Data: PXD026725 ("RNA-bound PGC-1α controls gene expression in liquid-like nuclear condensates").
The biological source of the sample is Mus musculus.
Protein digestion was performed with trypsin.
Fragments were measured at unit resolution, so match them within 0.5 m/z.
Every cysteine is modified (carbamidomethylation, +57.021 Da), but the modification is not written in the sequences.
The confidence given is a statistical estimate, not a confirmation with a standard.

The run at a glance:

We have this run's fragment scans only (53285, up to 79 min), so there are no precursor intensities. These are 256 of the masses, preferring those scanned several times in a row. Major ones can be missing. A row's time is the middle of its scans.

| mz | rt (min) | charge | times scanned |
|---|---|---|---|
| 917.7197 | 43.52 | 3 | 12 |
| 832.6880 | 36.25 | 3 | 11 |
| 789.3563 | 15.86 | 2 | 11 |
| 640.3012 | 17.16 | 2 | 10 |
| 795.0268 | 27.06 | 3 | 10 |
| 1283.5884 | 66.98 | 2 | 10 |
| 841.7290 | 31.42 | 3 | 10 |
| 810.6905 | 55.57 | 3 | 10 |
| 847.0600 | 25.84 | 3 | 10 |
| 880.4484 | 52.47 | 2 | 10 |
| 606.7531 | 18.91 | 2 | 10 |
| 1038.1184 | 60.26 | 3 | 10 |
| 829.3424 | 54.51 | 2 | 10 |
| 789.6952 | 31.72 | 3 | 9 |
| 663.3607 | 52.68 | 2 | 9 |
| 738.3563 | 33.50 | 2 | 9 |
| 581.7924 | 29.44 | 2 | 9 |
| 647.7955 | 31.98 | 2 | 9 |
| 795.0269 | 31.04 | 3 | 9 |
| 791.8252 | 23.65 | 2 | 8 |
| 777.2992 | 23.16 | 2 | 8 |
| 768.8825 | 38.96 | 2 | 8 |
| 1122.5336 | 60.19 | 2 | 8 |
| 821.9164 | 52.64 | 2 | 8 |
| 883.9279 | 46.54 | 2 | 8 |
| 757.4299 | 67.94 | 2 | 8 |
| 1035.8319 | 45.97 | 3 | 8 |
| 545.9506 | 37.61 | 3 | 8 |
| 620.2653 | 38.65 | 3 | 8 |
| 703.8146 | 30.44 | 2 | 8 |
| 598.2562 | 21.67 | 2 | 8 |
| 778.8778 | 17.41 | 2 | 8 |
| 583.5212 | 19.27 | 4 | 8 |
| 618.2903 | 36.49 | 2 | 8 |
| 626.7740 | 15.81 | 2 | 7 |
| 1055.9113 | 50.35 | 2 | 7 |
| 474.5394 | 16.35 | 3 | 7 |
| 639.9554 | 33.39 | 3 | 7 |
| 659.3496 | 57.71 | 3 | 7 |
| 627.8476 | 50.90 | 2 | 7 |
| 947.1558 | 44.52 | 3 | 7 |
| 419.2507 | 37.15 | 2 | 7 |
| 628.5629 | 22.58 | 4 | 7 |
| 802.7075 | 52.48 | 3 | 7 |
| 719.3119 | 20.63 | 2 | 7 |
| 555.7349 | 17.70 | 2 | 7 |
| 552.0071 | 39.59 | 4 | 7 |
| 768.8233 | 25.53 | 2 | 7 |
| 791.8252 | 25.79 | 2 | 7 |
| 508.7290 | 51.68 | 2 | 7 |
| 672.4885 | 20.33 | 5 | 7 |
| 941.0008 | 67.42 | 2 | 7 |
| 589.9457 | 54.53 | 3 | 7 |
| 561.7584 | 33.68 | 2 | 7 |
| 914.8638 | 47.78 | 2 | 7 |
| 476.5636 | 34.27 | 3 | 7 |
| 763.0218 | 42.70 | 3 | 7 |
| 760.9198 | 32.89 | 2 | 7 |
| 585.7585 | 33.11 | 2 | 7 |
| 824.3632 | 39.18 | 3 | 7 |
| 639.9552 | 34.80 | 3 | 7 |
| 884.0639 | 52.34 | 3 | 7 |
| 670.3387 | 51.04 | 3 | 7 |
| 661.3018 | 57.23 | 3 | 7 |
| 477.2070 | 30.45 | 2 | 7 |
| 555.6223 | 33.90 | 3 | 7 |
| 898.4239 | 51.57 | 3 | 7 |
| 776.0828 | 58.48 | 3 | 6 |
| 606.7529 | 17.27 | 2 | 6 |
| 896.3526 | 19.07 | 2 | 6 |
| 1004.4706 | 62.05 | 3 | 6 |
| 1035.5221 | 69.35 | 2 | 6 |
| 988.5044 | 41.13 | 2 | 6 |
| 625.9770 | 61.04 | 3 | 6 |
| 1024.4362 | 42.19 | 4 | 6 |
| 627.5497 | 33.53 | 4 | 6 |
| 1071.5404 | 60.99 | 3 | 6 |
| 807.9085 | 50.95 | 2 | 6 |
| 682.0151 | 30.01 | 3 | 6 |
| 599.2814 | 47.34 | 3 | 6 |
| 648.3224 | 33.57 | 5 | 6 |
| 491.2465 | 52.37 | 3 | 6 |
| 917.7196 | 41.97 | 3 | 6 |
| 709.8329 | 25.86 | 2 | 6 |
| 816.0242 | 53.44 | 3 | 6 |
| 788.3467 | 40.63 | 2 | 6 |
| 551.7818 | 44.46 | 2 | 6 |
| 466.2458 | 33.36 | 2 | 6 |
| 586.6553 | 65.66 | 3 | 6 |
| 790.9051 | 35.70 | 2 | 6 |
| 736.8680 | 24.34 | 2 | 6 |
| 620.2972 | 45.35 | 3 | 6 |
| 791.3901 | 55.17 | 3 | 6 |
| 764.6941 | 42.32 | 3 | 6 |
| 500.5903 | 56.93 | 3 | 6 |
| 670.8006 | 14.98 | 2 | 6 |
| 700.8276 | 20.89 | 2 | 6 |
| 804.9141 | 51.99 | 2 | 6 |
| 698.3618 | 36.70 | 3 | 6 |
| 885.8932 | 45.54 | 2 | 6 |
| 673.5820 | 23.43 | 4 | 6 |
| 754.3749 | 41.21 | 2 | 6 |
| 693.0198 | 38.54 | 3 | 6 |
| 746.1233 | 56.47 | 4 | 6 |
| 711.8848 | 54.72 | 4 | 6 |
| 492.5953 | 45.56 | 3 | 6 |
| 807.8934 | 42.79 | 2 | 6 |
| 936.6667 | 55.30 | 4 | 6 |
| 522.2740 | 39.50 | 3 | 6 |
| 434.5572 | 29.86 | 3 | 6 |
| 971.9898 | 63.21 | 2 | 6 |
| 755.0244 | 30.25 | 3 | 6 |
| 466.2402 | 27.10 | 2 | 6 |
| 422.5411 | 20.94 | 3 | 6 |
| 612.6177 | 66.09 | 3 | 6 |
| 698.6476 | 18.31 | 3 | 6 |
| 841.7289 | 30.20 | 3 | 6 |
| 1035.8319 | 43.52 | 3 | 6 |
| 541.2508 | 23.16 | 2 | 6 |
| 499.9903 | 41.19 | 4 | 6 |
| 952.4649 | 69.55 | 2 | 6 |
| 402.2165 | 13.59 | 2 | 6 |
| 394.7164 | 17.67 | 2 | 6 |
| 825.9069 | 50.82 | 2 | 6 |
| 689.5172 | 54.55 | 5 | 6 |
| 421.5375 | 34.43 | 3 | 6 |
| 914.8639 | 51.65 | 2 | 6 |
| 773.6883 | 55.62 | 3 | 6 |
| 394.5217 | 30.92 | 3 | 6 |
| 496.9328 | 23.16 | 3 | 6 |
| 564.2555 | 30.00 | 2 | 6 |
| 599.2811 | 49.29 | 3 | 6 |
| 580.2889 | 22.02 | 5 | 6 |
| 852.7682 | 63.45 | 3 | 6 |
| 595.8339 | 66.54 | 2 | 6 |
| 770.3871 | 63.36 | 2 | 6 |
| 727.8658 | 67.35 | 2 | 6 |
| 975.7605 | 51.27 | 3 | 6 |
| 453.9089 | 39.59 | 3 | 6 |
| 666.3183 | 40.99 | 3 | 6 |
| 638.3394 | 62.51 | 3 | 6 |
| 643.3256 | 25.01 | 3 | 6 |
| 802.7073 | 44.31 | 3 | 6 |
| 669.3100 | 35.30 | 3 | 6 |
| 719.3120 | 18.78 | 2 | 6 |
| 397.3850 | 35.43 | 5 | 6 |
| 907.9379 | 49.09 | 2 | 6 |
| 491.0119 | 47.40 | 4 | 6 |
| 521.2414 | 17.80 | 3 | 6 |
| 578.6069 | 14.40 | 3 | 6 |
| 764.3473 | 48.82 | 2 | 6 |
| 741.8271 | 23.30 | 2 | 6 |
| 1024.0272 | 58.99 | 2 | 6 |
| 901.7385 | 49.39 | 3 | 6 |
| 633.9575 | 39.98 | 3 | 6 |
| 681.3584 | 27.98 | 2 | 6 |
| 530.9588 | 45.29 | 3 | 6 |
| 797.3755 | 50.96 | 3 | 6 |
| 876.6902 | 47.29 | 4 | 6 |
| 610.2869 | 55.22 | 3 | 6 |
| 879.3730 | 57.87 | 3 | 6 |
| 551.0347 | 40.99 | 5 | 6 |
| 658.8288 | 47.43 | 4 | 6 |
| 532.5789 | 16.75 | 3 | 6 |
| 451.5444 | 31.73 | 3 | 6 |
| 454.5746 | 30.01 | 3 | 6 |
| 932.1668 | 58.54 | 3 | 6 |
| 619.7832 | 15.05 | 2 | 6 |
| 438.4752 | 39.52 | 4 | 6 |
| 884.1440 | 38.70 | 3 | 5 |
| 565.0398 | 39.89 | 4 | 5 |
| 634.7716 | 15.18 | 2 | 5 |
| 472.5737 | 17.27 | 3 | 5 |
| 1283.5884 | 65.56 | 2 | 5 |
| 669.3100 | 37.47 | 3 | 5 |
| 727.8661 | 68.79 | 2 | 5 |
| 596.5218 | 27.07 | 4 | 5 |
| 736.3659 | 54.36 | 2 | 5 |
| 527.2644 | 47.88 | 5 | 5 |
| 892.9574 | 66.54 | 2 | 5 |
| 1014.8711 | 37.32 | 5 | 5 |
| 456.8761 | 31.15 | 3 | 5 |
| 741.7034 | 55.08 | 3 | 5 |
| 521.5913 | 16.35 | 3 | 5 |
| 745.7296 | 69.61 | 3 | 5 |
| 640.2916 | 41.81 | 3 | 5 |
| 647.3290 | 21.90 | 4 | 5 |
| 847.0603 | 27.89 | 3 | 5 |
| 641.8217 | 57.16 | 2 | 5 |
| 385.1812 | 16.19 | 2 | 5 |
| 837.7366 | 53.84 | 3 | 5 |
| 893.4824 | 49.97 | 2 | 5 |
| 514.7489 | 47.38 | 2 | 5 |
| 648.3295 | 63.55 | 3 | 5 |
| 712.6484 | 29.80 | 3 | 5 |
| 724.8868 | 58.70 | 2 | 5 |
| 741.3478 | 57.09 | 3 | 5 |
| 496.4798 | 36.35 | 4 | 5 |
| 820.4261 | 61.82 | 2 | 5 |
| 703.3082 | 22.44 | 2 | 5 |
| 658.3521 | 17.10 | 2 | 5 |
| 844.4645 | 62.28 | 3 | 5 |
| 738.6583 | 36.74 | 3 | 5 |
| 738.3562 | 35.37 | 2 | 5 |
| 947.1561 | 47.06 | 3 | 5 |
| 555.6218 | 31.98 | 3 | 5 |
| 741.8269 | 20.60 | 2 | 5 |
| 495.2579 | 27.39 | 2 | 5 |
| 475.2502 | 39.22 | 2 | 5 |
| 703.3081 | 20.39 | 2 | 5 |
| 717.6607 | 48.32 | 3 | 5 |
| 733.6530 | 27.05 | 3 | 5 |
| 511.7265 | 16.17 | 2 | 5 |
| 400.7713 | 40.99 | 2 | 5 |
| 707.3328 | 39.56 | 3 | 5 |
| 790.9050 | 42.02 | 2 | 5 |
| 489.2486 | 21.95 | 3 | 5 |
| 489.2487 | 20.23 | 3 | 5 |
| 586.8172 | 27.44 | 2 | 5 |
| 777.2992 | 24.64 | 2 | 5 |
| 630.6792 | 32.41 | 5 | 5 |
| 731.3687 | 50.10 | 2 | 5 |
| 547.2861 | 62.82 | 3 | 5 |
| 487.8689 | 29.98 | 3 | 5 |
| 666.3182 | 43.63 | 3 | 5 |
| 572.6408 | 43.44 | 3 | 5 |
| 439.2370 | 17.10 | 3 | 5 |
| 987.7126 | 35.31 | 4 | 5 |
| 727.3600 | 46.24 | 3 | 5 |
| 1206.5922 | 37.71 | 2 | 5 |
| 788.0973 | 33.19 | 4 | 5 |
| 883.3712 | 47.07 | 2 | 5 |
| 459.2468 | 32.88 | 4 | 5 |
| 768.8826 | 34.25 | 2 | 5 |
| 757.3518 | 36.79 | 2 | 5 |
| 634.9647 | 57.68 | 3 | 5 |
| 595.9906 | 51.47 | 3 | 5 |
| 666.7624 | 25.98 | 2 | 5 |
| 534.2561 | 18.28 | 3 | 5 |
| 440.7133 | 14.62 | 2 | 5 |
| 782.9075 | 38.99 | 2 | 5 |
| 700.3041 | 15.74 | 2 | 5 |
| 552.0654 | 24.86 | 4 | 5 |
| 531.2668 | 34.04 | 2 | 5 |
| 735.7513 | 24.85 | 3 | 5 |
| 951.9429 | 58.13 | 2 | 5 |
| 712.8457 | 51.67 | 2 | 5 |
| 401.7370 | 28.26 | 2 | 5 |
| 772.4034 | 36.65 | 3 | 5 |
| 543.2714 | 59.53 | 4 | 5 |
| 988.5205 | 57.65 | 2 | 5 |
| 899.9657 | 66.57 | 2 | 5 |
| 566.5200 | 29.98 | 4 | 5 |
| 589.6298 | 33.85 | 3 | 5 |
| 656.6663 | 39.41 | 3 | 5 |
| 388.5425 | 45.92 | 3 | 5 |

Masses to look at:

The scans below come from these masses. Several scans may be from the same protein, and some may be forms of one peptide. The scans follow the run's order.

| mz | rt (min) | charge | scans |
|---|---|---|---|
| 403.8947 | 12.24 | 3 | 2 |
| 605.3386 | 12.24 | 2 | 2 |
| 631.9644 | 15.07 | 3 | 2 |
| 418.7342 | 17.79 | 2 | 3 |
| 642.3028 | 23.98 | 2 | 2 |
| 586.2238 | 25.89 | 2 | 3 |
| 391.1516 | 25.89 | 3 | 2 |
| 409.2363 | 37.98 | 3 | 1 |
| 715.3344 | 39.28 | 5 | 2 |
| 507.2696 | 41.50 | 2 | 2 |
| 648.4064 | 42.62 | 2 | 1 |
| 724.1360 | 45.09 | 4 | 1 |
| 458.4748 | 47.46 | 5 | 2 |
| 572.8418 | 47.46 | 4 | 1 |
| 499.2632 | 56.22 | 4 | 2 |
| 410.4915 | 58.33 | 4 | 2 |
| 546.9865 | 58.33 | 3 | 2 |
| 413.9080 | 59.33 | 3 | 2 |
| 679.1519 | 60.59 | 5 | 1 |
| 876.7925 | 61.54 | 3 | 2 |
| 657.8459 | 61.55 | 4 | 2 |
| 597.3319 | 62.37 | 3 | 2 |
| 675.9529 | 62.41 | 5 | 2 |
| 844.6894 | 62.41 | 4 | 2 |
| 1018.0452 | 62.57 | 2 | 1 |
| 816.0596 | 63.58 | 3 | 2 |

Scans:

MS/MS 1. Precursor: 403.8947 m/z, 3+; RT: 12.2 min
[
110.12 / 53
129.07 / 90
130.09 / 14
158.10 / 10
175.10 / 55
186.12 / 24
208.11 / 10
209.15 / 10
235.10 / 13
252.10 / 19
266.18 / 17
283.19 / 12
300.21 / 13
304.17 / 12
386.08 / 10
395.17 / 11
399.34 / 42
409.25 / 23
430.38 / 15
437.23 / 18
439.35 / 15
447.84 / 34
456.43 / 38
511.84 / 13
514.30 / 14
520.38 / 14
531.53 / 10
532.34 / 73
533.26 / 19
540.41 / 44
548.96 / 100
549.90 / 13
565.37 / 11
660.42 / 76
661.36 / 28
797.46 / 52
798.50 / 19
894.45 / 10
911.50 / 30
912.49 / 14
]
Marked peaks: 175.10 = y1 +R | 304.17 = y2 +E | 532.34 = y4 +EV | 660.42 = y5 +K | 797.46 = y6 +H | 399.34 = y6(2+) | 911.50 = y7 +N | 456.43 = y7(2+) | 520.38 = y8(2+) +K | 548.96 = y9(2+) +G | 158.10 = y1-NH3 | 514.30 = y4-H2O | 894.45 = y7-NH3 | 395.17 = b4-H2O or b7-H2O(2+) | 110.12 = imm(H) | 533.26 = y4 isotope | 661.36 = y5 isotope | 798.50 = y6 isotope | 912.49 = y7 isotope
Potential peptides: {"IGKNHKEVER": 0.99}

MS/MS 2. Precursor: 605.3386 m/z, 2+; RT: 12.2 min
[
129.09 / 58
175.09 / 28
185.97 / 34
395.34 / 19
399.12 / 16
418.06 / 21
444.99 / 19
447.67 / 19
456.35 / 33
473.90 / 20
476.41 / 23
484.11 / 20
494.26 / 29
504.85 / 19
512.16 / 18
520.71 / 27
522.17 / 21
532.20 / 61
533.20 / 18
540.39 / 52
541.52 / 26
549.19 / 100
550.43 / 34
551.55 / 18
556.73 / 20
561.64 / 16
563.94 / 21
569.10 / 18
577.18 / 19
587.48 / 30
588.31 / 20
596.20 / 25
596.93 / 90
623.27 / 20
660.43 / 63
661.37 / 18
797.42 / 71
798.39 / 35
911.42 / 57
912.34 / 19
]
Same neutral mass as scan 1, in a different charge state and at about the same time. Recurring here: scan 1's y1, y4, y5, y6, y6(2+), y7, y7(2+) and y9(2+).
Marked peaks: 175.09 = y1 +R | 532.20 = y4 +EVE | 660.43 = y5 +K | 797.42 = y6 +H | 399.12 = y6(2+) | 911.42 = y7 +N | 456.35 = y7(2+) | 549.19 = y9(2+) +GK | 395.34 = b4-H2O or b7-H2O(2+) | 596.20 = prec-H2O(2+) | 533.20 = y4 isotope | 798.39 = y6 isotope | 912.34 = y7 isotope
Potential peptides: {"IGKNHKEVER": 0.99}

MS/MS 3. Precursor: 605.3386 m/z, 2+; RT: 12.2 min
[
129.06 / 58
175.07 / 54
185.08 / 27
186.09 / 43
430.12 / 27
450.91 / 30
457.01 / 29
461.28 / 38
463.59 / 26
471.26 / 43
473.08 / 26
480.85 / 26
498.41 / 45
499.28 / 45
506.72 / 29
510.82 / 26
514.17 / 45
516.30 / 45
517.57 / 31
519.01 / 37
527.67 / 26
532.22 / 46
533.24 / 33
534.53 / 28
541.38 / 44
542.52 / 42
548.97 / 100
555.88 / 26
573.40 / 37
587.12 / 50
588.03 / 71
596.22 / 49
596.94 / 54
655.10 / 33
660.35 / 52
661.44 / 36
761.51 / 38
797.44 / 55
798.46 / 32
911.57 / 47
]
Same precursor as scan 2 and at about the same time. Recurring here: that scan's y1, y4, y5, y6, y7 and y9(2+).
Marked peaks: 175.07 = y1 +R | 532.22 = y4 +EVE | 660.35 = y5 +K | 797.44 = y6 +H | 911.57 = y7 +N | 548.97 = y9(2+) +GK | 596.22 = prec-H2O(2+) | 798.46 = y6 isotope
Potential peptides: {"IGKNHKEVER": 0.99}

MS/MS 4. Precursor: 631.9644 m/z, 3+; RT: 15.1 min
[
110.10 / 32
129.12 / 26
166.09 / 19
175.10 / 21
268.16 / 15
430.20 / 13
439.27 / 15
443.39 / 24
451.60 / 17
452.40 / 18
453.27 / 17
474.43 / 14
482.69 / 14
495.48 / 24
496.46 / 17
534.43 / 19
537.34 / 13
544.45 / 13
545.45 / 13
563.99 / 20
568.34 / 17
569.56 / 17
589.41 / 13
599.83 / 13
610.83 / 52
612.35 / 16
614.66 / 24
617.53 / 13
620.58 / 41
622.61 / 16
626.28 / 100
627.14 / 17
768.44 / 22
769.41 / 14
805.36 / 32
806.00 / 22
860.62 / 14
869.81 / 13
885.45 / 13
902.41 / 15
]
Marked peaks: 175.10 = y1 +R | 166.09 = y2(2+) +R | 805.36 = y6 | 902.41 = y7 +P | 451.60 = y7(2+) | 495.48 = y8(2+) +S | 563.99 = y9(2+) +H | 589.41 = y14(3+) | 768.44 = b6 | 860.62 = b14(2+) | 268.16 = b2-NH3 | 626.28 = prec-H2O(3+) | 110.10 = imm(H)
Potential peptides: {"QRPQEEHSPEESERR": 0.90}

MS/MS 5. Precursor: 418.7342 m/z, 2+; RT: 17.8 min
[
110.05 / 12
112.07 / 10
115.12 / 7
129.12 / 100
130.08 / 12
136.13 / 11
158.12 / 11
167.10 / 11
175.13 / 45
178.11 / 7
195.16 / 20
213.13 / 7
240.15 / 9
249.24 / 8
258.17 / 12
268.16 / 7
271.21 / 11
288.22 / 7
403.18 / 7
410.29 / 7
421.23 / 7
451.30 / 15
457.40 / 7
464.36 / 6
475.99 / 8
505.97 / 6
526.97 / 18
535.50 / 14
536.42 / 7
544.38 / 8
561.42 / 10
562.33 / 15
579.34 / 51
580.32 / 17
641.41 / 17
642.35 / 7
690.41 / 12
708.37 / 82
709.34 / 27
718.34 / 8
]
Marked peaks: no assignments
Potential peptides: not identified

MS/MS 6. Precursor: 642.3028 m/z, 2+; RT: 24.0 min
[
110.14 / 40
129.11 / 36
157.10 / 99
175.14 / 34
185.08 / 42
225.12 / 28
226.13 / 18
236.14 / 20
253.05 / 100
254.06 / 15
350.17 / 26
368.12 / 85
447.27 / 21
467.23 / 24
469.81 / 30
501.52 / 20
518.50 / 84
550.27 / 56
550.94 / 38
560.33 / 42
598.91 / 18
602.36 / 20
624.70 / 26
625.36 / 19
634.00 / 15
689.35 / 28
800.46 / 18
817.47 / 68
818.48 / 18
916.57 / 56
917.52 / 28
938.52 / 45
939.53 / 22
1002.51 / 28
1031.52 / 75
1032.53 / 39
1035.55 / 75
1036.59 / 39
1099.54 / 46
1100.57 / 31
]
Marked peaks: 175.14 = y1 +R | 447.27 = y4 +GSQ | 560.33 = y5 +L | 689.35 = y6 +E | 817.47 = y7 +Q | 916.57 = y8 +V | 1031.52 = y9 +D | 253.05 = b2 +DH | 368.12 = b3 +D | 467.23 = b4 +V | 157.10 = y1-H2O | 800.46 = y7-NH3 | 350.17 = b3-H2O | 225.12 = a2 | 110.14 = imm(H) | 818.48 = y7 isotope | 917.52 = y8 isotope | 1032.53 = y9 isotope
Potential peptides: {"DHDVQELGSQR": 0.99}

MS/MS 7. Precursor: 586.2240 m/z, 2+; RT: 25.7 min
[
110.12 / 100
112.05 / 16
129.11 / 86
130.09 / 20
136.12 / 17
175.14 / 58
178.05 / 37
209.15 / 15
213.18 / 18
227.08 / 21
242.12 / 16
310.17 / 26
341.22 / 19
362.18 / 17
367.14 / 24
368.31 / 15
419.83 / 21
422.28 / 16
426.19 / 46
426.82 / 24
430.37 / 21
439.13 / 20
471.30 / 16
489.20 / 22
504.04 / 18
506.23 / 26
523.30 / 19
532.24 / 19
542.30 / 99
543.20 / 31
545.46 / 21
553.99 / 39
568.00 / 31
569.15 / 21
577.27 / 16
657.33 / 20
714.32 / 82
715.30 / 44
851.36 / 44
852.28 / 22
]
Marked peaks: 175.14 = y1 +R | 542.30 = y4 +YGF | 657.33 = y5 +D | 714.32 = y6 +G | 851.36 = y7 +H | 426.19 = y7(2+) | 506.23 = y8(2+) +C | 362.18 = y3-NH3 | 577.27 = prec-H2O(2+) | 110.12 = imm(H) | 136.12 = imm(Y) | 543.20 = y4 isotope | 715.30 = y6 isotope | 852.28 = y7 isotope
Potential peptides: {"CCHGDYGFR": 0.99}

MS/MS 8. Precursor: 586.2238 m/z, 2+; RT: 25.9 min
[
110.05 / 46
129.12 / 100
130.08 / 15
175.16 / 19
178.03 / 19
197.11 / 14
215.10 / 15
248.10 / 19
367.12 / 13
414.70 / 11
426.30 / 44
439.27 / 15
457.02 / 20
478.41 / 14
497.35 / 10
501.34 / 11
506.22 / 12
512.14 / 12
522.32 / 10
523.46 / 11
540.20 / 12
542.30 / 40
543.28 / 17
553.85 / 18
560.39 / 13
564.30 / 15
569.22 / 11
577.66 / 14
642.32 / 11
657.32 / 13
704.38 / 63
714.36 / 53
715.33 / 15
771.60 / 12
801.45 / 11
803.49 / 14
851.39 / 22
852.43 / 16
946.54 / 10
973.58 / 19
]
The same precursor as scan 7 and at about the same time. The peaks in common include scan 7's y1, y4, y5, y6, y7, y7(2+) and y8(2+).
Marked peaks: 175.16 = y1 +R | 542.30 = y4 +YGF | 657.32 = y5 +D | 714.36 = y6 +G | 851.39 = y7 +H | 426.30 = y7(2+) | 506.22 = y8(2+) +C | 497.35 = y8-H2O(2+) or b4-H2O | 110.05 = imm(H) | 543.28 = y4 isotope | 715.33 = y6 isotope | 852.43 = y7 isotope
Potential peptides: {"CCHGDYGFR": 0.99}

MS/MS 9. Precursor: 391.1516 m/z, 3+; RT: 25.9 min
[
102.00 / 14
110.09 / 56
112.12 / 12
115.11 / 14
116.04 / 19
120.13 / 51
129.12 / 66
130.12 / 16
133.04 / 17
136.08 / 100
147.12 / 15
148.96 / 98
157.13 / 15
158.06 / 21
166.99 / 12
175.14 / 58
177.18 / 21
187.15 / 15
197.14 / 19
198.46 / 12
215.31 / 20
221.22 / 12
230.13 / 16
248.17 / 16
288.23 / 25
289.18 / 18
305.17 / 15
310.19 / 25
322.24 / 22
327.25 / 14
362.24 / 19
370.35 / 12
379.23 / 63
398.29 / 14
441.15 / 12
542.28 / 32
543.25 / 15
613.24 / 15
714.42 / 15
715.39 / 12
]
The same neutral mass as scan 8, at another charge and at about the same time. Shared peaks include that scan's y1, y4 and y6.
Marked peaks: 175.14 = y1 +R | 322.24 = y2 +F | 379.23 = y3 +G | 542.28 = y4 +Y | 714.42 = y6 +GD | 157.13 = y1-H2O | 158.06 = y1-NH3 | 305.17 = y2-NH3 | 362.24 = y3-NH3 | 133.04 = a1 | 110.09 = imm(H) | 120.13 = imm(F) | 136.08 = imm(Y) | 543.25 = y4 isotope
Potential peptides: {"CCHGDYGFR": 0.99}

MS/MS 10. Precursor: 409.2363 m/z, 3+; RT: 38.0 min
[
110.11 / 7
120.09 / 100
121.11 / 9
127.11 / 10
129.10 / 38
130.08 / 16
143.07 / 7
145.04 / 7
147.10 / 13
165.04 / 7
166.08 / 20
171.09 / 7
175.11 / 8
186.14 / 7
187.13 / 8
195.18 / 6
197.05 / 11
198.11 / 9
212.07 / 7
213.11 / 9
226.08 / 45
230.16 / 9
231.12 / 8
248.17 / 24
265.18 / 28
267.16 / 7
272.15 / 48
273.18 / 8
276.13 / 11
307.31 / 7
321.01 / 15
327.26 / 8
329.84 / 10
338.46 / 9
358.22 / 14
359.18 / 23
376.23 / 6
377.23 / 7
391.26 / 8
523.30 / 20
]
Marked peaks: 147.10 = y1 +K | 248.17 = y2 +T | 376.23 = y3 +Q | 523.30 = y4 +F | 230.16 = y2-H2O | 358.22 = y3-H2O | 359.18 = y3-NH3 | 129.10 = y1-H2O or b2(2+) | 120.09 = imm(F)
Potential peptides: {"KKLGEFFQTK": 0.99}

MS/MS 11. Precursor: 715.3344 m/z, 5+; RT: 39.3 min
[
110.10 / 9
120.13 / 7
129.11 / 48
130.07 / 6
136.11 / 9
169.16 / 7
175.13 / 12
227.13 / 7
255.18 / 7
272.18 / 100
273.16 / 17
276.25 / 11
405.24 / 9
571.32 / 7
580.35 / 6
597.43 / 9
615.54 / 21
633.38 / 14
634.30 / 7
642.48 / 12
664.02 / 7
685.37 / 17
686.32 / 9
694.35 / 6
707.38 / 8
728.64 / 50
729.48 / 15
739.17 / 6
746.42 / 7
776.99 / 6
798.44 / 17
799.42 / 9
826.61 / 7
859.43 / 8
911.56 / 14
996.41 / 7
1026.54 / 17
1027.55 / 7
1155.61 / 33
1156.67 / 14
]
Marked peaks: 175.13 = y1 +R | 272.18 = y2 +P | 996.41 = y8 | 129.11 = b2(2+) +KK | 597.43 = b5 +VQI | 694.35 = b6 +P | 615.54 = b11(2+) | 664.02 = b12(2+) +P | 728.64 = b13(2+) +E | 776.99 = b14(2+) +P | 826.61 = b15(2+) +V | 255.18 = y2-NH3 | 110.10 = imm(H) | 136.11 = imm(Y)
Potential peptides: {"KKVQIPVSHPDPEPVSDNEDDSYDEEVHDPR": 0.90}

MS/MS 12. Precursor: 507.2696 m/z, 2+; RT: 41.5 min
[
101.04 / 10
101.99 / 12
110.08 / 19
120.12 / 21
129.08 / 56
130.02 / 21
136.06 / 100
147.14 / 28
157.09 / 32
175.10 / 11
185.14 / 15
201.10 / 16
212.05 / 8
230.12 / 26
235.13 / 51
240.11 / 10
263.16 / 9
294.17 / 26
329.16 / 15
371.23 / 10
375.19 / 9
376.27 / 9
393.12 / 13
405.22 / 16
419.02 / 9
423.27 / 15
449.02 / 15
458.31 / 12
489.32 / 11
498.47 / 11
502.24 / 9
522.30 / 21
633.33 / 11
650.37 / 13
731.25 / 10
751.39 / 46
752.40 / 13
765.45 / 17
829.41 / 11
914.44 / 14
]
Marked peaks: 147.14 = y1 +K | 294.17 = y2 +F | 423.27 = y3 +E | 522.30 = y4 +V | 650.37 = y5 +Q | 751.39 = y6 +T | 914.44 = y7 +Y | 263.16 = b2 +VY | 129.08 = y1-H2O | 405.22 = y3-H2O | 633.33 = y5-NH3 | 235.13 = a2 | 498.47 = prec-H2O(2+) | 120.12 = imm(F) | 136.06 = imm(Y) | 752.40 = y6 isotope
Potential peptides: {"VYTQVEFK": 0.99}

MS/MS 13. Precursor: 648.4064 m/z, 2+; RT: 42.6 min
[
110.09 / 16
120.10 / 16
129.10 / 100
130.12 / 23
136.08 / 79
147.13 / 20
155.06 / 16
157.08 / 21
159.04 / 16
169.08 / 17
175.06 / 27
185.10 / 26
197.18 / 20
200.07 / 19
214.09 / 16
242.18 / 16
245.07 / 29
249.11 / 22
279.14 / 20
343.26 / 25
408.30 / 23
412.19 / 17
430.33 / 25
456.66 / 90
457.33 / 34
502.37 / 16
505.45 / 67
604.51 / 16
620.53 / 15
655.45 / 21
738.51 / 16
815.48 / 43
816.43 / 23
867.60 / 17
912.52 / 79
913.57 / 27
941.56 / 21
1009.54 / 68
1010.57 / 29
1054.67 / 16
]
Marked peaks: 147.13 = y1 +K | 343.26 = y3 +PV | 430.33 = y4 +S | 941.56 = y9 | 1054.67 = y10 +L | 242.18 = b2 +KL | 129.10 = y1-H2O | 738.51 = y7-H2O | 867.60 = y8-NH3 | 214.09 = a2 | 412.19 = b4 or y4-H2O
Potential peptides: {"KLLGQQVVSPVK": 0.90}

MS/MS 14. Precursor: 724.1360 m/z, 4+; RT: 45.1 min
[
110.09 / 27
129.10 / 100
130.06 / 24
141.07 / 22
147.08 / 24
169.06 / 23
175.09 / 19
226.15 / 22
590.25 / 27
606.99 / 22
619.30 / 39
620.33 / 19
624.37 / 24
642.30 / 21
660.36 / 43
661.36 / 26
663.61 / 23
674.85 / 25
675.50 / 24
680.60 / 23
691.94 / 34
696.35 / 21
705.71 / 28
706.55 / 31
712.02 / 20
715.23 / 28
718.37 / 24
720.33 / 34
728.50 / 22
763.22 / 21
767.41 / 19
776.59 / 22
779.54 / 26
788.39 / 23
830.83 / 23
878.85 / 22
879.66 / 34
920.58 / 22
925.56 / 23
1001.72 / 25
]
Marked peaks: 147.08 = y1 +K | 660.36 = y6 | 788.39 = y7 +K | 925.56 = y8 +H | 776.59 = y14(2+) | 830.83 = y22(3+) | 728.50 = b12(2+) | 624.37 = b16(3+) | 129.10 = y1-H2O | 642.30 = y6-H2O | 110.09 = imm(H)
Potential peptides: {"KFESPKFNHNLLPSETVHKPELSSK": 0.90}

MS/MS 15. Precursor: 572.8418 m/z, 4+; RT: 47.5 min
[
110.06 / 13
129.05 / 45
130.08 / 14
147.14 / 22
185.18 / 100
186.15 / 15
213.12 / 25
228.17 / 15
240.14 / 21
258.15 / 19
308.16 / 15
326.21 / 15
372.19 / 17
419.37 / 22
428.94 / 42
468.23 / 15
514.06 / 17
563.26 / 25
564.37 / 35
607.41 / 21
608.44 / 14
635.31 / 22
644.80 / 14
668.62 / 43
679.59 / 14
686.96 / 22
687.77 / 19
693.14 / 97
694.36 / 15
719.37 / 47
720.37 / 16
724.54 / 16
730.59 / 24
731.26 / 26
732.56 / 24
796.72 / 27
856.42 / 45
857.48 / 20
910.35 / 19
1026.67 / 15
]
Marked peaks: 147.14 = y1 +K | 419.37 = y4 +SGQ | 719.37 = y7 +SNV | 856.42 = y8 +H | 428.94 = y8(2+) | 1026.67 = y10 +AV | 514.06 = y10(2+) | 563.26 = y11(2+) +V | 668.62 = y13(2+) +PL | 732.56 = y14(2+) +K | 796.72 = y15(2+) +K | 910.35 = y17(2+) +NI | 607.41 = y17(3+) | 644.80 = y18(3+) +I | 693.14 = y20(3+) +GS | 730.59 = y21(3+) +L | 213.12 = b2 +VL | 129.05 = y1-H2O | 258.15 = y2-NH3 | 185.18 = a2 | 110.06 = imm(H) | 720.37 = y7 isotope | 857.48 = y8 isotope
Potential peptides: {"VLGSINIKKPLVAVHSNVSGQK": 0.99}

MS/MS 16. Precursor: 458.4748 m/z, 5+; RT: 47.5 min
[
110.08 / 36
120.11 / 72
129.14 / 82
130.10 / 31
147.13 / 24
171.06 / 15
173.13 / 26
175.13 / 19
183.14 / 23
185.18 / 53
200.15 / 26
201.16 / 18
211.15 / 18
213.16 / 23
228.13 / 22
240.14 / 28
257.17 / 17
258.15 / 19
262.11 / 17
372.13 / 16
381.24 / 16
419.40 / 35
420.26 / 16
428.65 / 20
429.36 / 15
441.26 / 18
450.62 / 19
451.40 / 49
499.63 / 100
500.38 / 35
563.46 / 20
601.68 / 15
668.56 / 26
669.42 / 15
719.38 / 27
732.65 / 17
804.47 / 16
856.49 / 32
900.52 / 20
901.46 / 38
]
The same neutral mass as scan 15, at another charge and at about the same time. Recurring here: scan 15's b2, y1, y4, y7, y8, y11(2+), y13(2+) and y14(2+).
Marked peaks: 147.13 = y1 +K | 419.40 = y4 +SGQ | 719.38 = y7 +SNV | 856.49 = y8 +H | 563.46 = y11(2+) +VAV | 668.56 = y13(2+) +PL | 732.65 = y14(2+) +K | 213.16 = b2 +VL | 129.14 = y1-H2O | 257.17 = y2-H2O | 258.15 = y2-NH3 | 185.18 = a2 | 110.08 = imm(H)
Potential peptides: {"VLGSINIKKPLVAVHSNVSGQK": 0.90}

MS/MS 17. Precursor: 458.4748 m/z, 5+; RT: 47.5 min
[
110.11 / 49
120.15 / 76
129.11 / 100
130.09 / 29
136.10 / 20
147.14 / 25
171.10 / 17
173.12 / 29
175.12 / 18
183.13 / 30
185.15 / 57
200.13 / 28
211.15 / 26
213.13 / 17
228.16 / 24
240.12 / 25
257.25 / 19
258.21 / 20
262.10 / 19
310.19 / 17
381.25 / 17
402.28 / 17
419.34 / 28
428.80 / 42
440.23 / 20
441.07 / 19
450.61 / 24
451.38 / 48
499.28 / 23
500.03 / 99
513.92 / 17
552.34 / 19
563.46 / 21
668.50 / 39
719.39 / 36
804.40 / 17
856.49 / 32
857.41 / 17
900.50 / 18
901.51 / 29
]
Same precursor as scan 16 and at about the same time. The peaks in common include that scan's b2, y1, y4, y7, y8, y11(2+) and y13(2+).
Marked peaks: 147.14 = y1 +K | 419.34 = y4 +SGQ | 719.39 = y7 +SNV | 856.49 = y8 +H | 428.80 = y8(2+) | 513.92 = y10(2+) +AV | 563.46 = y11(2+) +V | 668.50 = y13(2+) +PL | 213.13 = b2 +VL | 129.11 = y1-H2O | 257.25 = y2-H2O | 258.21 = y2-NH3 | 402.28 = y4-NH3 | 185.15 = a2 | 110.11 = imm(H) | 857.41 = y8 isotope
Potential peptides: {"VLGSINIKKPLVAVHSNVSGQK": 0.90}

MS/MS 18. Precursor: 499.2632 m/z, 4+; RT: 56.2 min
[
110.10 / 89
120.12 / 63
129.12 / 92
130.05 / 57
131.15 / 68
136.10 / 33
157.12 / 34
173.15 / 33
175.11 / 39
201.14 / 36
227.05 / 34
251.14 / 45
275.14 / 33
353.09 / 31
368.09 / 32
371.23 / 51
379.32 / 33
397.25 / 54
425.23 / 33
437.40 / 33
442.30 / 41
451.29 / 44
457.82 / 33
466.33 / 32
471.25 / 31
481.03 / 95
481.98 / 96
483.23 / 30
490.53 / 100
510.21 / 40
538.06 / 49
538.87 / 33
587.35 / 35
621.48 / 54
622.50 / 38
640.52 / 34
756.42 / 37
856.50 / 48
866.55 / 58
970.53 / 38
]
Marked peaks: 397.25 = y3 +HIK | 510.21 = y4 +L | 866.55 = y7 +DIQ | 457.82 = b7(2+) | 129.12 = y1-H2O | 379.32 = y3-H2O | 483.23 = y8(2+) or b4-H2O | 110.10 = imm(H)
Potential peptides: {"LCNLRPCDVDIQLHIK": 0.90}

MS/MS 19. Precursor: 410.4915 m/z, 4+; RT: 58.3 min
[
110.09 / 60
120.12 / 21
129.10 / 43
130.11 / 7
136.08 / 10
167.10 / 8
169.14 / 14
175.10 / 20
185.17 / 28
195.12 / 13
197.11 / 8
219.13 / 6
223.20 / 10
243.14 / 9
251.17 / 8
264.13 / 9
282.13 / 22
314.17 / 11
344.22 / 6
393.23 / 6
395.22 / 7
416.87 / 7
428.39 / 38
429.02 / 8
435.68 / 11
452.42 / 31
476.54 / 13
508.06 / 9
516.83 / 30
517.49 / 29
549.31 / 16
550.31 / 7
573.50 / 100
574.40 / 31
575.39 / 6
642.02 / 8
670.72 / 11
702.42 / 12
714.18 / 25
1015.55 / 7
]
Marked peaks: 175.10 = y1 +R | 416.87 = y6(2+) | 452.42 = y7(2+) +A | 516.83 = y8(2+) +E | 573.50 = y9(2+) +L | 642.02 = y10(2+) +H | 428.39 = y10(3+) | 670.72 = y11(2+) +G | 714.18 = y12(2+) +S | 476.54 = y12(3+) | 314.17 = y2-NH3 | 702.42 = y5-NH3 | 1015.55 = y8-NH3 | 195.12 = b2-H2O | 282.13 = b3-H2O | 395.22 = b8-H2O(2+) | 185.17 = a2 | 110.09 = imm(H) | 120.12 = imm(F)
Potential peptides: {"VISGHLEALQFLRR": 0.99}

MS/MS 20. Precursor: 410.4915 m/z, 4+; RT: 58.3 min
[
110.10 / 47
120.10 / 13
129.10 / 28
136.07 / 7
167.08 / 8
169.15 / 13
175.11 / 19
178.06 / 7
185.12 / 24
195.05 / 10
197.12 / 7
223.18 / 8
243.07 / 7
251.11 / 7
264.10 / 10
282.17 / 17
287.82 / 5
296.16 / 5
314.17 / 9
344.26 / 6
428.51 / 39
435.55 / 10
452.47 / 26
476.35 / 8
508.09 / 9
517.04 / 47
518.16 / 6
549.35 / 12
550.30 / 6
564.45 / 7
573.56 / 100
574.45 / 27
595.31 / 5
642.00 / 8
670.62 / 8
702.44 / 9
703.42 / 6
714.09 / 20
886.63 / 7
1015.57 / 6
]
The same precursor as scan 19 and at about the same time. The peaks in common include that scan's y1, y7(2+), y8(2+), y9(2+), y10(2+), y10(3+), y11(2+) and y12(2+).
Marked peaks: 175.11 = y1 +R | 296.16 = y4(2+) +FLR | 452.47 = y7(2+) +ALQ | 517.04 = y8(2+) +E | 573.56 = y9(2+) +L | 642.00 = y10(2+) +H | 428.51 = y10(3+) | 670.62 = y11(2+) +G | 714.09 = y12(2+) +S | 314.17 = y2-NH3 | 702.44 = y5-NH3 | 1015.57 = y8-NH3 | 564.45 = y9-H2O(2+) | 195.05 = b2-H2O | 282.17 = b3-H2O | 185.12 = a2 | 110.10 = imm(H) | 120.10 = imm(F)
Potential peptides: {"VISGHLEALQFLRR": 0.99}

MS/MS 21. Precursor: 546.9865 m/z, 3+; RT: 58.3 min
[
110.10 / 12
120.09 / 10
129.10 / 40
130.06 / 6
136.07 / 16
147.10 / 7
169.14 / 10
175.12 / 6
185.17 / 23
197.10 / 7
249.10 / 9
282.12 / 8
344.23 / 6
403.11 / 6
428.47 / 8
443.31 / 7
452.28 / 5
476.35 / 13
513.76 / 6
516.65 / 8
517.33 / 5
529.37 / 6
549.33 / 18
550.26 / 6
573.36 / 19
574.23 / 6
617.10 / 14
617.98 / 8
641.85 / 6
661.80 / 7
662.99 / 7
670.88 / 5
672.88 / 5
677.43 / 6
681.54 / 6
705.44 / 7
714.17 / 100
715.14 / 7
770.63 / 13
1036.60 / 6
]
The same neutral mass as scan 19, in a different charge state and at about the same time. The peaks in common include that scan's y1, y10(2+), y10(3+) and y12(2+).
Marked peaks: 175.12 = y1 +R | 641.85 = y10(2+) | 428.47 = y10(3+) | 714.17 = y12(2+) +SG | 770.63 = y13(2+) +I | 282.12 = b3-H2O | 185.17 = a2 | 476.35 = b5-H2O or y12(3+) | 573.36 = y9(2+) or y4-H2O | 110.10 = imm(H) | 120.09 = imm(F)
Potential peptides: {"VISGHLEALQFLRR": 0.99}

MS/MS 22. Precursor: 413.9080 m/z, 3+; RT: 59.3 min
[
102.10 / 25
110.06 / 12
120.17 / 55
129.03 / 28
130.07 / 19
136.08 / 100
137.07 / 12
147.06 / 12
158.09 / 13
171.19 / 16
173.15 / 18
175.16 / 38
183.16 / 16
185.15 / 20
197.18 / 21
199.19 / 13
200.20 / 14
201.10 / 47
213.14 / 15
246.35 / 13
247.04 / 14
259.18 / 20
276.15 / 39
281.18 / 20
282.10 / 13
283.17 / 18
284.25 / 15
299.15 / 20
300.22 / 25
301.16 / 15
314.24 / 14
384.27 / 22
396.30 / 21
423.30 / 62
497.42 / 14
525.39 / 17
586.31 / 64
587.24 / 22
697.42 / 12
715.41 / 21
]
Marked peaks: 175.16 = y1 +R | 276.15 = y2 +T | 423.30 = y3 +F | 586.31 = y4 +Y | 715.41 = y5 +E | 200.20 = b2 +KA | 299.15 = b3 +V | 525.39 = b5 +IL | 158.09 = y1-NH3 | 259.18 = y2-NH3 | 183.16 = b2-NH3 | 281.18 = b3-H2O | 384.27 = a4 | 120.17 = imm(F) | 136.08 = imm(Y) | 587.24 = y4 isotope
Potential peptides: {"KAVILEYFTR": 0.99}

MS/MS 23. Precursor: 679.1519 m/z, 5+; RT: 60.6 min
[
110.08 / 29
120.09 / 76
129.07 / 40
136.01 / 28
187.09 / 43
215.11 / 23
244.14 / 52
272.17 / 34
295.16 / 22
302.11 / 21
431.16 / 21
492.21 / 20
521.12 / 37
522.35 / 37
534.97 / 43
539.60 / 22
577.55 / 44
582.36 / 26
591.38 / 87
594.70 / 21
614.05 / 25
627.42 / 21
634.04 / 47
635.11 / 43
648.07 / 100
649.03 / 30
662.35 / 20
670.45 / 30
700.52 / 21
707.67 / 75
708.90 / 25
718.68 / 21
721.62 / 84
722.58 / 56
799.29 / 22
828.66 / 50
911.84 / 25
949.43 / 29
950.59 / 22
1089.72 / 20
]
Marked peaks: 272.17 = y2 +PR | 522.35 = y4 +HL | 949.43 = y9 | 577.55 = y11(2+) +GM[Oxidation] | 662.35 = y13(2+) +AV | 534.97 = b9(2+) | 591.38 = b10(2+) +L | 721.62 = b12(2+) +LF | 594.70 = b16(3+) | 295.16 = b2-H2O | 129.07 = a1 | 648.07 = b11(2+) or b17(3+) | 110.08 = imm(H) | 120.09 = imm(F)
Potential peptides: {"RRPPSQCSVLLFPGQGCQAVGM[Oxidation]GSGLLHLPR": 0.90}

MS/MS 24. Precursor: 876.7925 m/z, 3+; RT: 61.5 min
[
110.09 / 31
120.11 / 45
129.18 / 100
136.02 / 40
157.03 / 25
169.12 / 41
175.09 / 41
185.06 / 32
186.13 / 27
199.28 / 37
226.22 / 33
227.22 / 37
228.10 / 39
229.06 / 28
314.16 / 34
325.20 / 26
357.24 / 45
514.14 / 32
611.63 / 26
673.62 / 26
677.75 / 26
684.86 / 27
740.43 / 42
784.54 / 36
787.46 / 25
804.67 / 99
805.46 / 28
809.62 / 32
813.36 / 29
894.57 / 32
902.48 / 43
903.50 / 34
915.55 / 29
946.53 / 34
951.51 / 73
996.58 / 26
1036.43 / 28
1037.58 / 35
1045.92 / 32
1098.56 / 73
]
Marked peaks: 175.09 = y1 +R | 1036.43 = y8 | 740.43 = y11(2+) +WEQ | 902.48 = y14(2+) +PVK | 227.22 = b2 +LL | 157.03 = y1-H2O | 787.46 = y6-NH3 | 199.28 = a2 | 804.67 = y12(2+) or y6 | 110.09 = imm(H) | 136.02 = imm(Y)
Potential peptides: {"LLGQQVVSPVKWEQTMHSIYER": 0.90}

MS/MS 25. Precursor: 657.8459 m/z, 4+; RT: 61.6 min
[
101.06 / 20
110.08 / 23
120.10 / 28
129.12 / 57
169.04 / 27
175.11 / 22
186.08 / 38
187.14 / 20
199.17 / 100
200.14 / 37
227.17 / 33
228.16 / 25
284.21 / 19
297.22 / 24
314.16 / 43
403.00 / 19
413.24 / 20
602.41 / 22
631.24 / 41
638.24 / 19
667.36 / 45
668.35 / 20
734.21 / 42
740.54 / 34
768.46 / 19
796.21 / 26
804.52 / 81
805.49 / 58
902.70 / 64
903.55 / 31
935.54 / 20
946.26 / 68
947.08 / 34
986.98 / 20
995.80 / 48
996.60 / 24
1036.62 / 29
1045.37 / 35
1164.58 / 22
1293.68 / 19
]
The same neutral mass as scan 24, in a different charge state and at about the same time. The peaks in common include scan 24's b2, y1, y8, y11(2+) and y14(2+).
Marked peaks: 175.11 = y1 +R | 667.36 = y5 | 403.00 = y6(2+) +H | 935.54 = y7 +M | 1036.62 = y8 +T | 1164.58 = y9 +Q | 1293.68 = y10 +E | 740.54 = y11(2+) +W | 902.70 = y14(2+) +PVK | 602.41 = y14(3+) | 946.26 = y15(2+) +S | 631.24 = y15(3+) | 995.80 = y16(2+) +V | 1045.37 = y17(2+) +V | 227.17 = b2 +LL | 284.21 = b3 +G | 413.24 = b8(2+) | 199.17 = a2 | 804.52 = y6 or y12(2+) | 986.98 = y16-H2O(2+) or y16-NH3(2+) | 110.08 = imm(H) | 668.35 = y5 isotope
Potential peptides: {"LLGQQVVSPVKWEQTMHSIYER": 0.99}

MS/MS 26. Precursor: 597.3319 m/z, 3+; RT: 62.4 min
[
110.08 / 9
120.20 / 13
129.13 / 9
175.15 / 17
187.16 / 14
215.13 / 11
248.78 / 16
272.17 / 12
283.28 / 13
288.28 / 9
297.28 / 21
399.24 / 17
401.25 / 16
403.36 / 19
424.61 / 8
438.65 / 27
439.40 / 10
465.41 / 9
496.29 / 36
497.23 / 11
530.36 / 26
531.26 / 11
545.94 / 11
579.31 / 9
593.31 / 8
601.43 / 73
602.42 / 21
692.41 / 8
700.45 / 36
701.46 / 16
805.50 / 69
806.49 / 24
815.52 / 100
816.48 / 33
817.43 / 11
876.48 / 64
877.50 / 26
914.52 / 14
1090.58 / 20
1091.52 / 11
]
Marked peaks: 175.15 = y1 +R | 288.28 = y2 +L | 401.25 = y3 +L | 530.36 = y4 +E | 601.43 = y5 +A | 700.45 = y6 +V | 815.52 = y7 +D | 914.52 = y8 +V | 399.24 = b3 +LRE | 496.29 = b4 +P | 248.78 = b4(2+) | 593.31 = b5 +P | 297.28 = b5(2+) | 805.50 = b7 +PD | 403.36 = b7(2+) | 876.48 = b8 +A | 438.65 = b8(2+) | 1090.58 = b10 +VD | 545.94 = b10(2+) | 497.23 = b4 isotope | 531.26 = y4 isotope | 602.42 = y5 isotope | 701.46 = y6 isotope | 806.49 = b7 isotope | 816.48 = y7 isotope | 877.50 = b8 isotope | 1091.52 = b10 isotope
Potential peptides: {"LREPPPDAVDVAELLR": 0.99}

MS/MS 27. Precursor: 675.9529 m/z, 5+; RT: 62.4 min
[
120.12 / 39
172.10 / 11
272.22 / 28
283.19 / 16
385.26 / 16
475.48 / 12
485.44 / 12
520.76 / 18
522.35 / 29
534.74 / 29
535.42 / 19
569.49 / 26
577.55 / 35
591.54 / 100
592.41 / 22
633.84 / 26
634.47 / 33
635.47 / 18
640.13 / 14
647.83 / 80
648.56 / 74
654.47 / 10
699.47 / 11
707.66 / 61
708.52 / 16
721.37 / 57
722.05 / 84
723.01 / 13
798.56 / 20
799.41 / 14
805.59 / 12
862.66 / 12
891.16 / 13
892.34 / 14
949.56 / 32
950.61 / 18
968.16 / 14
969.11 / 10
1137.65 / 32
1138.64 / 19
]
Relative to scan 23, the neutral mass is about 15.99 Da lighter. Shared peaks include scan 23's b9(2+), b10(2+), b12(2+), y2, y4 and y9. Shifted by that mass, divided by the ion's charge: scan 23's y13(2+) to 654.47.
Marked peaks: 272.22 = y2 +PR | 385.26 = y3 +L | 522.35 = y4 +H | 635.47 = y5 +L | 805.59 = y7 +GL | 949.56 = y9 +GS | 475.48 = y9(2+) | 1137.65 = y11 +GM | 654.47 = y13(2+) +AV | 968.16 = y19(2+) | 485.44 = b8(2+) | 534.74 = b9(2+) +V | 591.54 = b10(2+) +L | 721.37 = b12(2+) +LF | 862.66 = b15(2+) +PGQ | 647.83 = b11(2+) or b17(3+) | 798.56 = y15(2+) or b14(2+) | 891.16 = y17(2+) or b16(2+) | 120.12 = imm(F) | 950.61 = y9 isotope | 1138.64 = y11 isotope
Potential peptides: {"RRPPSQCSVLLFPGQGCQAVGMGSGLLHLPR": 0.99}

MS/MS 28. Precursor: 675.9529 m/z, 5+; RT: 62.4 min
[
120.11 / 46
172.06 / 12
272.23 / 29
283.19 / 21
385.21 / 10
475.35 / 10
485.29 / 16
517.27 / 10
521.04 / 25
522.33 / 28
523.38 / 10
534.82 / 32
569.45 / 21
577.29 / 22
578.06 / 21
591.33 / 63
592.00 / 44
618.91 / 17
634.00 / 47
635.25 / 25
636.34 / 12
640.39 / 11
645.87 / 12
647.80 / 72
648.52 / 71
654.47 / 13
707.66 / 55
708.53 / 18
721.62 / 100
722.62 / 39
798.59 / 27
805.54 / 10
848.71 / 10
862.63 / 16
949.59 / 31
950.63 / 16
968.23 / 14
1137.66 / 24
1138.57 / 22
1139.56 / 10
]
Same precursor as scan 27 and at about the same time. The peaks in common include that scan's y3, y4, y7, y9, y9(2+), y11, y13(2+) and y19(2+).
Marked peaks: 272.23 = y2 +PR | 385.21 = y3 +L | 522.33 = y4 +H | 805.54 = y7 +GLL | 949.59 = y9 +GS | 475.35 = y9(2+) | 1137.66 = y11 +GM | 618.91 = y12(2+) +V | 654.47 = y13(2+) +A | 968.23 = y19(2+) | 485.29 = b8(2+) | 534.82 = b9(2+) +V | 591.33 = b10(2+) +L | 721.62 = b12(2+) +LF | 862.63 = b15(2+) +PGQ | 577.29 = b5-NH3 | 647.80 = b11(2+) or b17(3+) | 798.59 = y15(2+) or b14(2+) | 120.11 = imm(F) | 523.38 = y4 isotope | 950.63 = y9 isotope | 1138.57 = y11 isotope
Potential peptides: {"RRPPSQCSVLLFPGQGCQAVGMGSGLLHLPR": 0.99}

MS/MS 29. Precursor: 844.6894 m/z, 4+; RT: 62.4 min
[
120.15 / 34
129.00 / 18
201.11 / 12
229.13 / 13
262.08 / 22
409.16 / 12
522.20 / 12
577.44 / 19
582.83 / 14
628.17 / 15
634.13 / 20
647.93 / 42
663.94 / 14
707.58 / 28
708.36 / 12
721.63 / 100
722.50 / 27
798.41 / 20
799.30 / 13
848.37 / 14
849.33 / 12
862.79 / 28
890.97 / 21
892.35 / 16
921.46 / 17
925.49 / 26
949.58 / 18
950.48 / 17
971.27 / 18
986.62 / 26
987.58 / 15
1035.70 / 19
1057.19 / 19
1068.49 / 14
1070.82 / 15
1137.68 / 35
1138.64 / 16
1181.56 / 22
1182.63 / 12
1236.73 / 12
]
Same neutral mass as scan 27, in a different charge state and at about the same time. Shared peaks include scan 27's b12(2+), b15(2+), y4, y9 and y11.
Marked peaks: 522.20 = y4 | 892.35 = y8 | 949.58 = y9 +G | 1137.68 = y11 +GM | 1236.73 = y12 +V | 1068.49 = b9 | 1181.56 = b10 +L | 721.63 = b12(2+) +LF | 862.79 = b15(2+) +PGQ | 971.27 = b17(2+) +GC | 1070.82 = b19(2+) +QA | 577.44 = b5-NH3 | 129.00 = a1 | 647.93 = b11(2+) or b17(3+) | 798.41 = y15(2+) or b14(2+) | 890.97 = y17(2+) or b16(2+) | 120.15 = imm(F) | 1138.64 = y11 isotope | 1182.63 = b10 isotope
Potential peptides: {"RRPPSQCSVLLFPGQGCQAVGMGSGLLHLPR": 0.99}

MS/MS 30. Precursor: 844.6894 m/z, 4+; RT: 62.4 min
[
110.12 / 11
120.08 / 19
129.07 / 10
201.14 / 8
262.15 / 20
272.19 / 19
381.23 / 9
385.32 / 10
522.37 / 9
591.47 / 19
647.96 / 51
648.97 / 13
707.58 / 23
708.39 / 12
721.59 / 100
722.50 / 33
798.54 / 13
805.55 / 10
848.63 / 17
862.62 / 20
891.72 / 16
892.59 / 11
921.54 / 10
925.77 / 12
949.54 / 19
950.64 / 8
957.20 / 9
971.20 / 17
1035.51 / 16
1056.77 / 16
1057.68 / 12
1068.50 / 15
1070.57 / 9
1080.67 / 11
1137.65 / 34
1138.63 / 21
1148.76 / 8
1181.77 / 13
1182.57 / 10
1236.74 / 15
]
Same precursor as scan 29 and at about the same time. The peaks in common include scan 29's b15(2+), b17(2+), b19(2+), y4, y8, y9, y11 and y12.
Marked peaks: 272.19 = y2 +PR | 385.32 = y3 +L | 522.37 = y4 +H | 805.55 = y7 +GLL | 892.59 = y8 +S | 949.54 = y9 +G | 1080.67 = y10 +M | 1137.65 = y11 +G | 1236.74 = y12 +V | 957.20 = y27(3+) | 1068.50 = b9 | 1181.77 = b10 +L | 591.47 = b10(2+) | 721.59 = b12(2+) +LF | 862.62 = b15(2+) +PGQ | 971.20 = b17(2+) +GC | 1070.57 = b19(2+) +QA | 1148.76 = b21(2+) +VG | 129.07 = a1 | 647.96 = b11(2+) or b17(3+) | 798.54 = y15(2+) or b14(2+) | 1035.51 = b18(2+) or b29(3+) | 110.12 = imm(H) | 120.08 = imm(F) | 950.64 = y9 isotope | 1138.63 = y11 isotope | 1182.57 = b10 isotope
Potential peptides: {"RRPPSQCSVLLFPGQGCQAVGMGSGLLHLPR": 0.99}

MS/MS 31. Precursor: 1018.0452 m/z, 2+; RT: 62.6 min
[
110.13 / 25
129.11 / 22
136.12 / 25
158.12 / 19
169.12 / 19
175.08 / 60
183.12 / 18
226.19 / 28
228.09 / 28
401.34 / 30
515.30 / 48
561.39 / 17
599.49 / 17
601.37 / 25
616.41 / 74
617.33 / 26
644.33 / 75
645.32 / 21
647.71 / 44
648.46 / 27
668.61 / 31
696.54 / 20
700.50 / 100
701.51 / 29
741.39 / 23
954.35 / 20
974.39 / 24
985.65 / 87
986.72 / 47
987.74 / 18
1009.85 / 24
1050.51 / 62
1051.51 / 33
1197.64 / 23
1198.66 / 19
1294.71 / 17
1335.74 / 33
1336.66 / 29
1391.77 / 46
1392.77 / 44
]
Relative to scan 26, the neutral mass is about 245.10 Da heavier. Recurring here: scan 26's y1, y3, y5 and y6. Shifted by that mass, divided by the ion's charge: that scan's b3 to 644.33 (b6 here), b4 to 741.39 (b7 here), b7 to 1050.51 (b10 here), b8(2+) to 561.39 (b11(2+) here), b10 to 1335.74 (b13 here).
Marked peaks: 175.08 = y1 +R | 401.34 = y3 +LL | 601.37 = y5 +AE | 700.50 = y6 +V | 985.65 = y9 +AVD | 1197.64 = y11 +PD | 599.49 = y11(2+) | 1294.71 = y12 +P | 647.71 = y12(2+) | 1391.77 = y13 +P | 696.54 = y13(2+) | 515.30 = b5 | 644.33 = b6 +E | 741.39 = b7 +P | 1050.51 = b10 +PPD | 561.39 = b11(2+) +A | 1335.74 = b13 +VD | 668.61 = b13(2+) | 158.12 = y1-NH3 | 228.09 = b3-H2O | 616.41 = a6 | 645.32 = b6 isotope | 701.51 = y6 isotope | 986.72 = y9 isotope | 1051.51 = b10 isotope | 1198.66 = y11 isotope | 1336.66 = b13 isotope | 1392.77 = y13 isotope
Potential peptides: {"ASSLREPPPDAVDVAELLR": 0.99}

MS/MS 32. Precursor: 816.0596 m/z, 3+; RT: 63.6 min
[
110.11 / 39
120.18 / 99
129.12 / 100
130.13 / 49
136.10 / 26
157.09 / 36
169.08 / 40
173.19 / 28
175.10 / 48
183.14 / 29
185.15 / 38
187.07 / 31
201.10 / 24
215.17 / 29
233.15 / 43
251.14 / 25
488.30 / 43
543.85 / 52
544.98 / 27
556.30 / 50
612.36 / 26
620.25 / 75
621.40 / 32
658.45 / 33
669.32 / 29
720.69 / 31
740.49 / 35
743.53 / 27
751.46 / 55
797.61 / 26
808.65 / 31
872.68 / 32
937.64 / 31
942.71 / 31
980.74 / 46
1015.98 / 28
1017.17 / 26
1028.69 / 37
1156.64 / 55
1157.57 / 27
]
Marked peaks: 488.30 = y4 | 669.32 = y18(3+) | 872.68 = b16(2+) | 1028.69 = b19(2+) +VDP | 129.12 = y1-H2O | 110.11 = imm(H) | 120.18 = imm(F)
Potential peptides: {"MLPVSGGFHTCLM[Oxidation]EPAVDPLMK": 0.45, "M[Oxidation]LPVSGGFHTCLMEPAVDPLMK": 0.10}
Localization is not certain.

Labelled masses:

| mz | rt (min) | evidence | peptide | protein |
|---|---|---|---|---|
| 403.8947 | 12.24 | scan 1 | IGKNHKEVER | Tjp1 |
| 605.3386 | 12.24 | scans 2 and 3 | IGKNHKEVER | Tjp1 |
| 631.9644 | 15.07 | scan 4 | QRPQEEHSPEESERR | Mrpl40 |
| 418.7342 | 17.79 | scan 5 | not assigned | - |
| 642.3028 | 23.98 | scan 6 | DHDVQELGSQR | Pop4 |
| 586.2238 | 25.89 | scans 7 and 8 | CCHGDYGFR | C1qtnf3 |
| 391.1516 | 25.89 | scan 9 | CCHGDYGFR | C1qtnf3 |
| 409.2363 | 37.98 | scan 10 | KKLGEFFQTK | Eftud2 |
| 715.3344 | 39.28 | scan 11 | KKVQIPVSHPDPEPVSDNEDDSYDEEVHDPR | Tjp1 |
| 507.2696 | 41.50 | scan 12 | VYTQVEFK | Mrpl40 |
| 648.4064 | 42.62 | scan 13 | KLLGQQVVSPVK | Mcat |
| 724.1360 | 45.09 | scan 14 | KFESPKFNHNLLPSETVHKPELSSK | Tjp1 |
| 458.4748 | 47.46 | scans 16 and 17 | VLGSINIKKPLVAVHSNVSGQK | Mcat |
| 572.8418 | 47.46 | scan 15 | VLGSINIKKPLVAVHSNVSGQK | Mcat |
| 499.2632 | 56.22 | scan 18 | LCNLRPCDVDIQLHIK | Ccn4 |
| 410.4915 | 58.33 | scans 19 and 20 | VISGHLEALQFLRR | Mcat |
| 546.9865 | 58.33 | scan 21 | VISGHLEALQFLRR | Mcat |
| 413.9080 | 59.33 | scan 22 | KAVILEYFTR | Pop4 |
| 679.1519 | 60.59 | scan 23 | RRPPSQCSVLLFPGQGCQAVGM[Oxidation]GSGLLHLPR | Mcat |
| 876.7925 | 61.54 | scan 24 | LLGQQVVSPVKWEQTMHSIYER | Mcat |
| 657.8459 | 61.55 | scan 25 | LLGQQVVSPVKWEQTMHSIYER | Mcat |
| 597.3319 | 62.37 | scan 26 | LREPPPDAVDVAELLR | Mcat |
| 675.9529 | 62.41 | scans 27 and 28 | RRPPSQCSVLLFPGQGCQAVGMGSGLLHLPR | Mcat |
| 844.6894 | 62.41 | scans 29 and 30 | RRPPSQCSVLLFPGQGCQAVGMGSGLLHLPR | Mcat |
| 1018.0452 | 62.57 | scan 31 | ASSLREPPPDAVDVAELLR | Mcat |
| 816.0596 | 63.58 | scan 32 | MLPVSGGFHTCLM[Oxidation]EPAVDPLMK (only a guess) | Mcat, if the peptide is right |

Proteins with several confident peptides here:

- Scans 1, 2, 3, 11 and 14: 3 peptides of Tight junction protein 1 (Tjp1, P39447). These scans cover residues 110-140, 562-571 and 1539-1563 of its 1745 residues.
- Scans 4 and 12: 2 peptides of Large ribosomal subunit protein mL40 (Mrpl40, Q9Z2Q5). These scans cover residues 100-114 and 198-205 of its 206 residues.
- Scans 6 and 22: 2 peptides of Ribonuclease P protein subunit p29 (Pop4, Q9CR08). These scans cover residues 16-26 and 54-63 of its 221 residues.
- Scans 13, 15, 16, 17, 19, 20, 21, 23, 24, 25, 26, 27, 28, 29, 30 and 31: 7 peptides of Malonyl-CoA-acyl carrier protein transacylase, mitochondrial (Mcat, Q8R3F5). These scans cover residues 20-38, 54-84, 235-248, 282-303 and 312-334 of its 381 residues. Scan 32 may belong here too.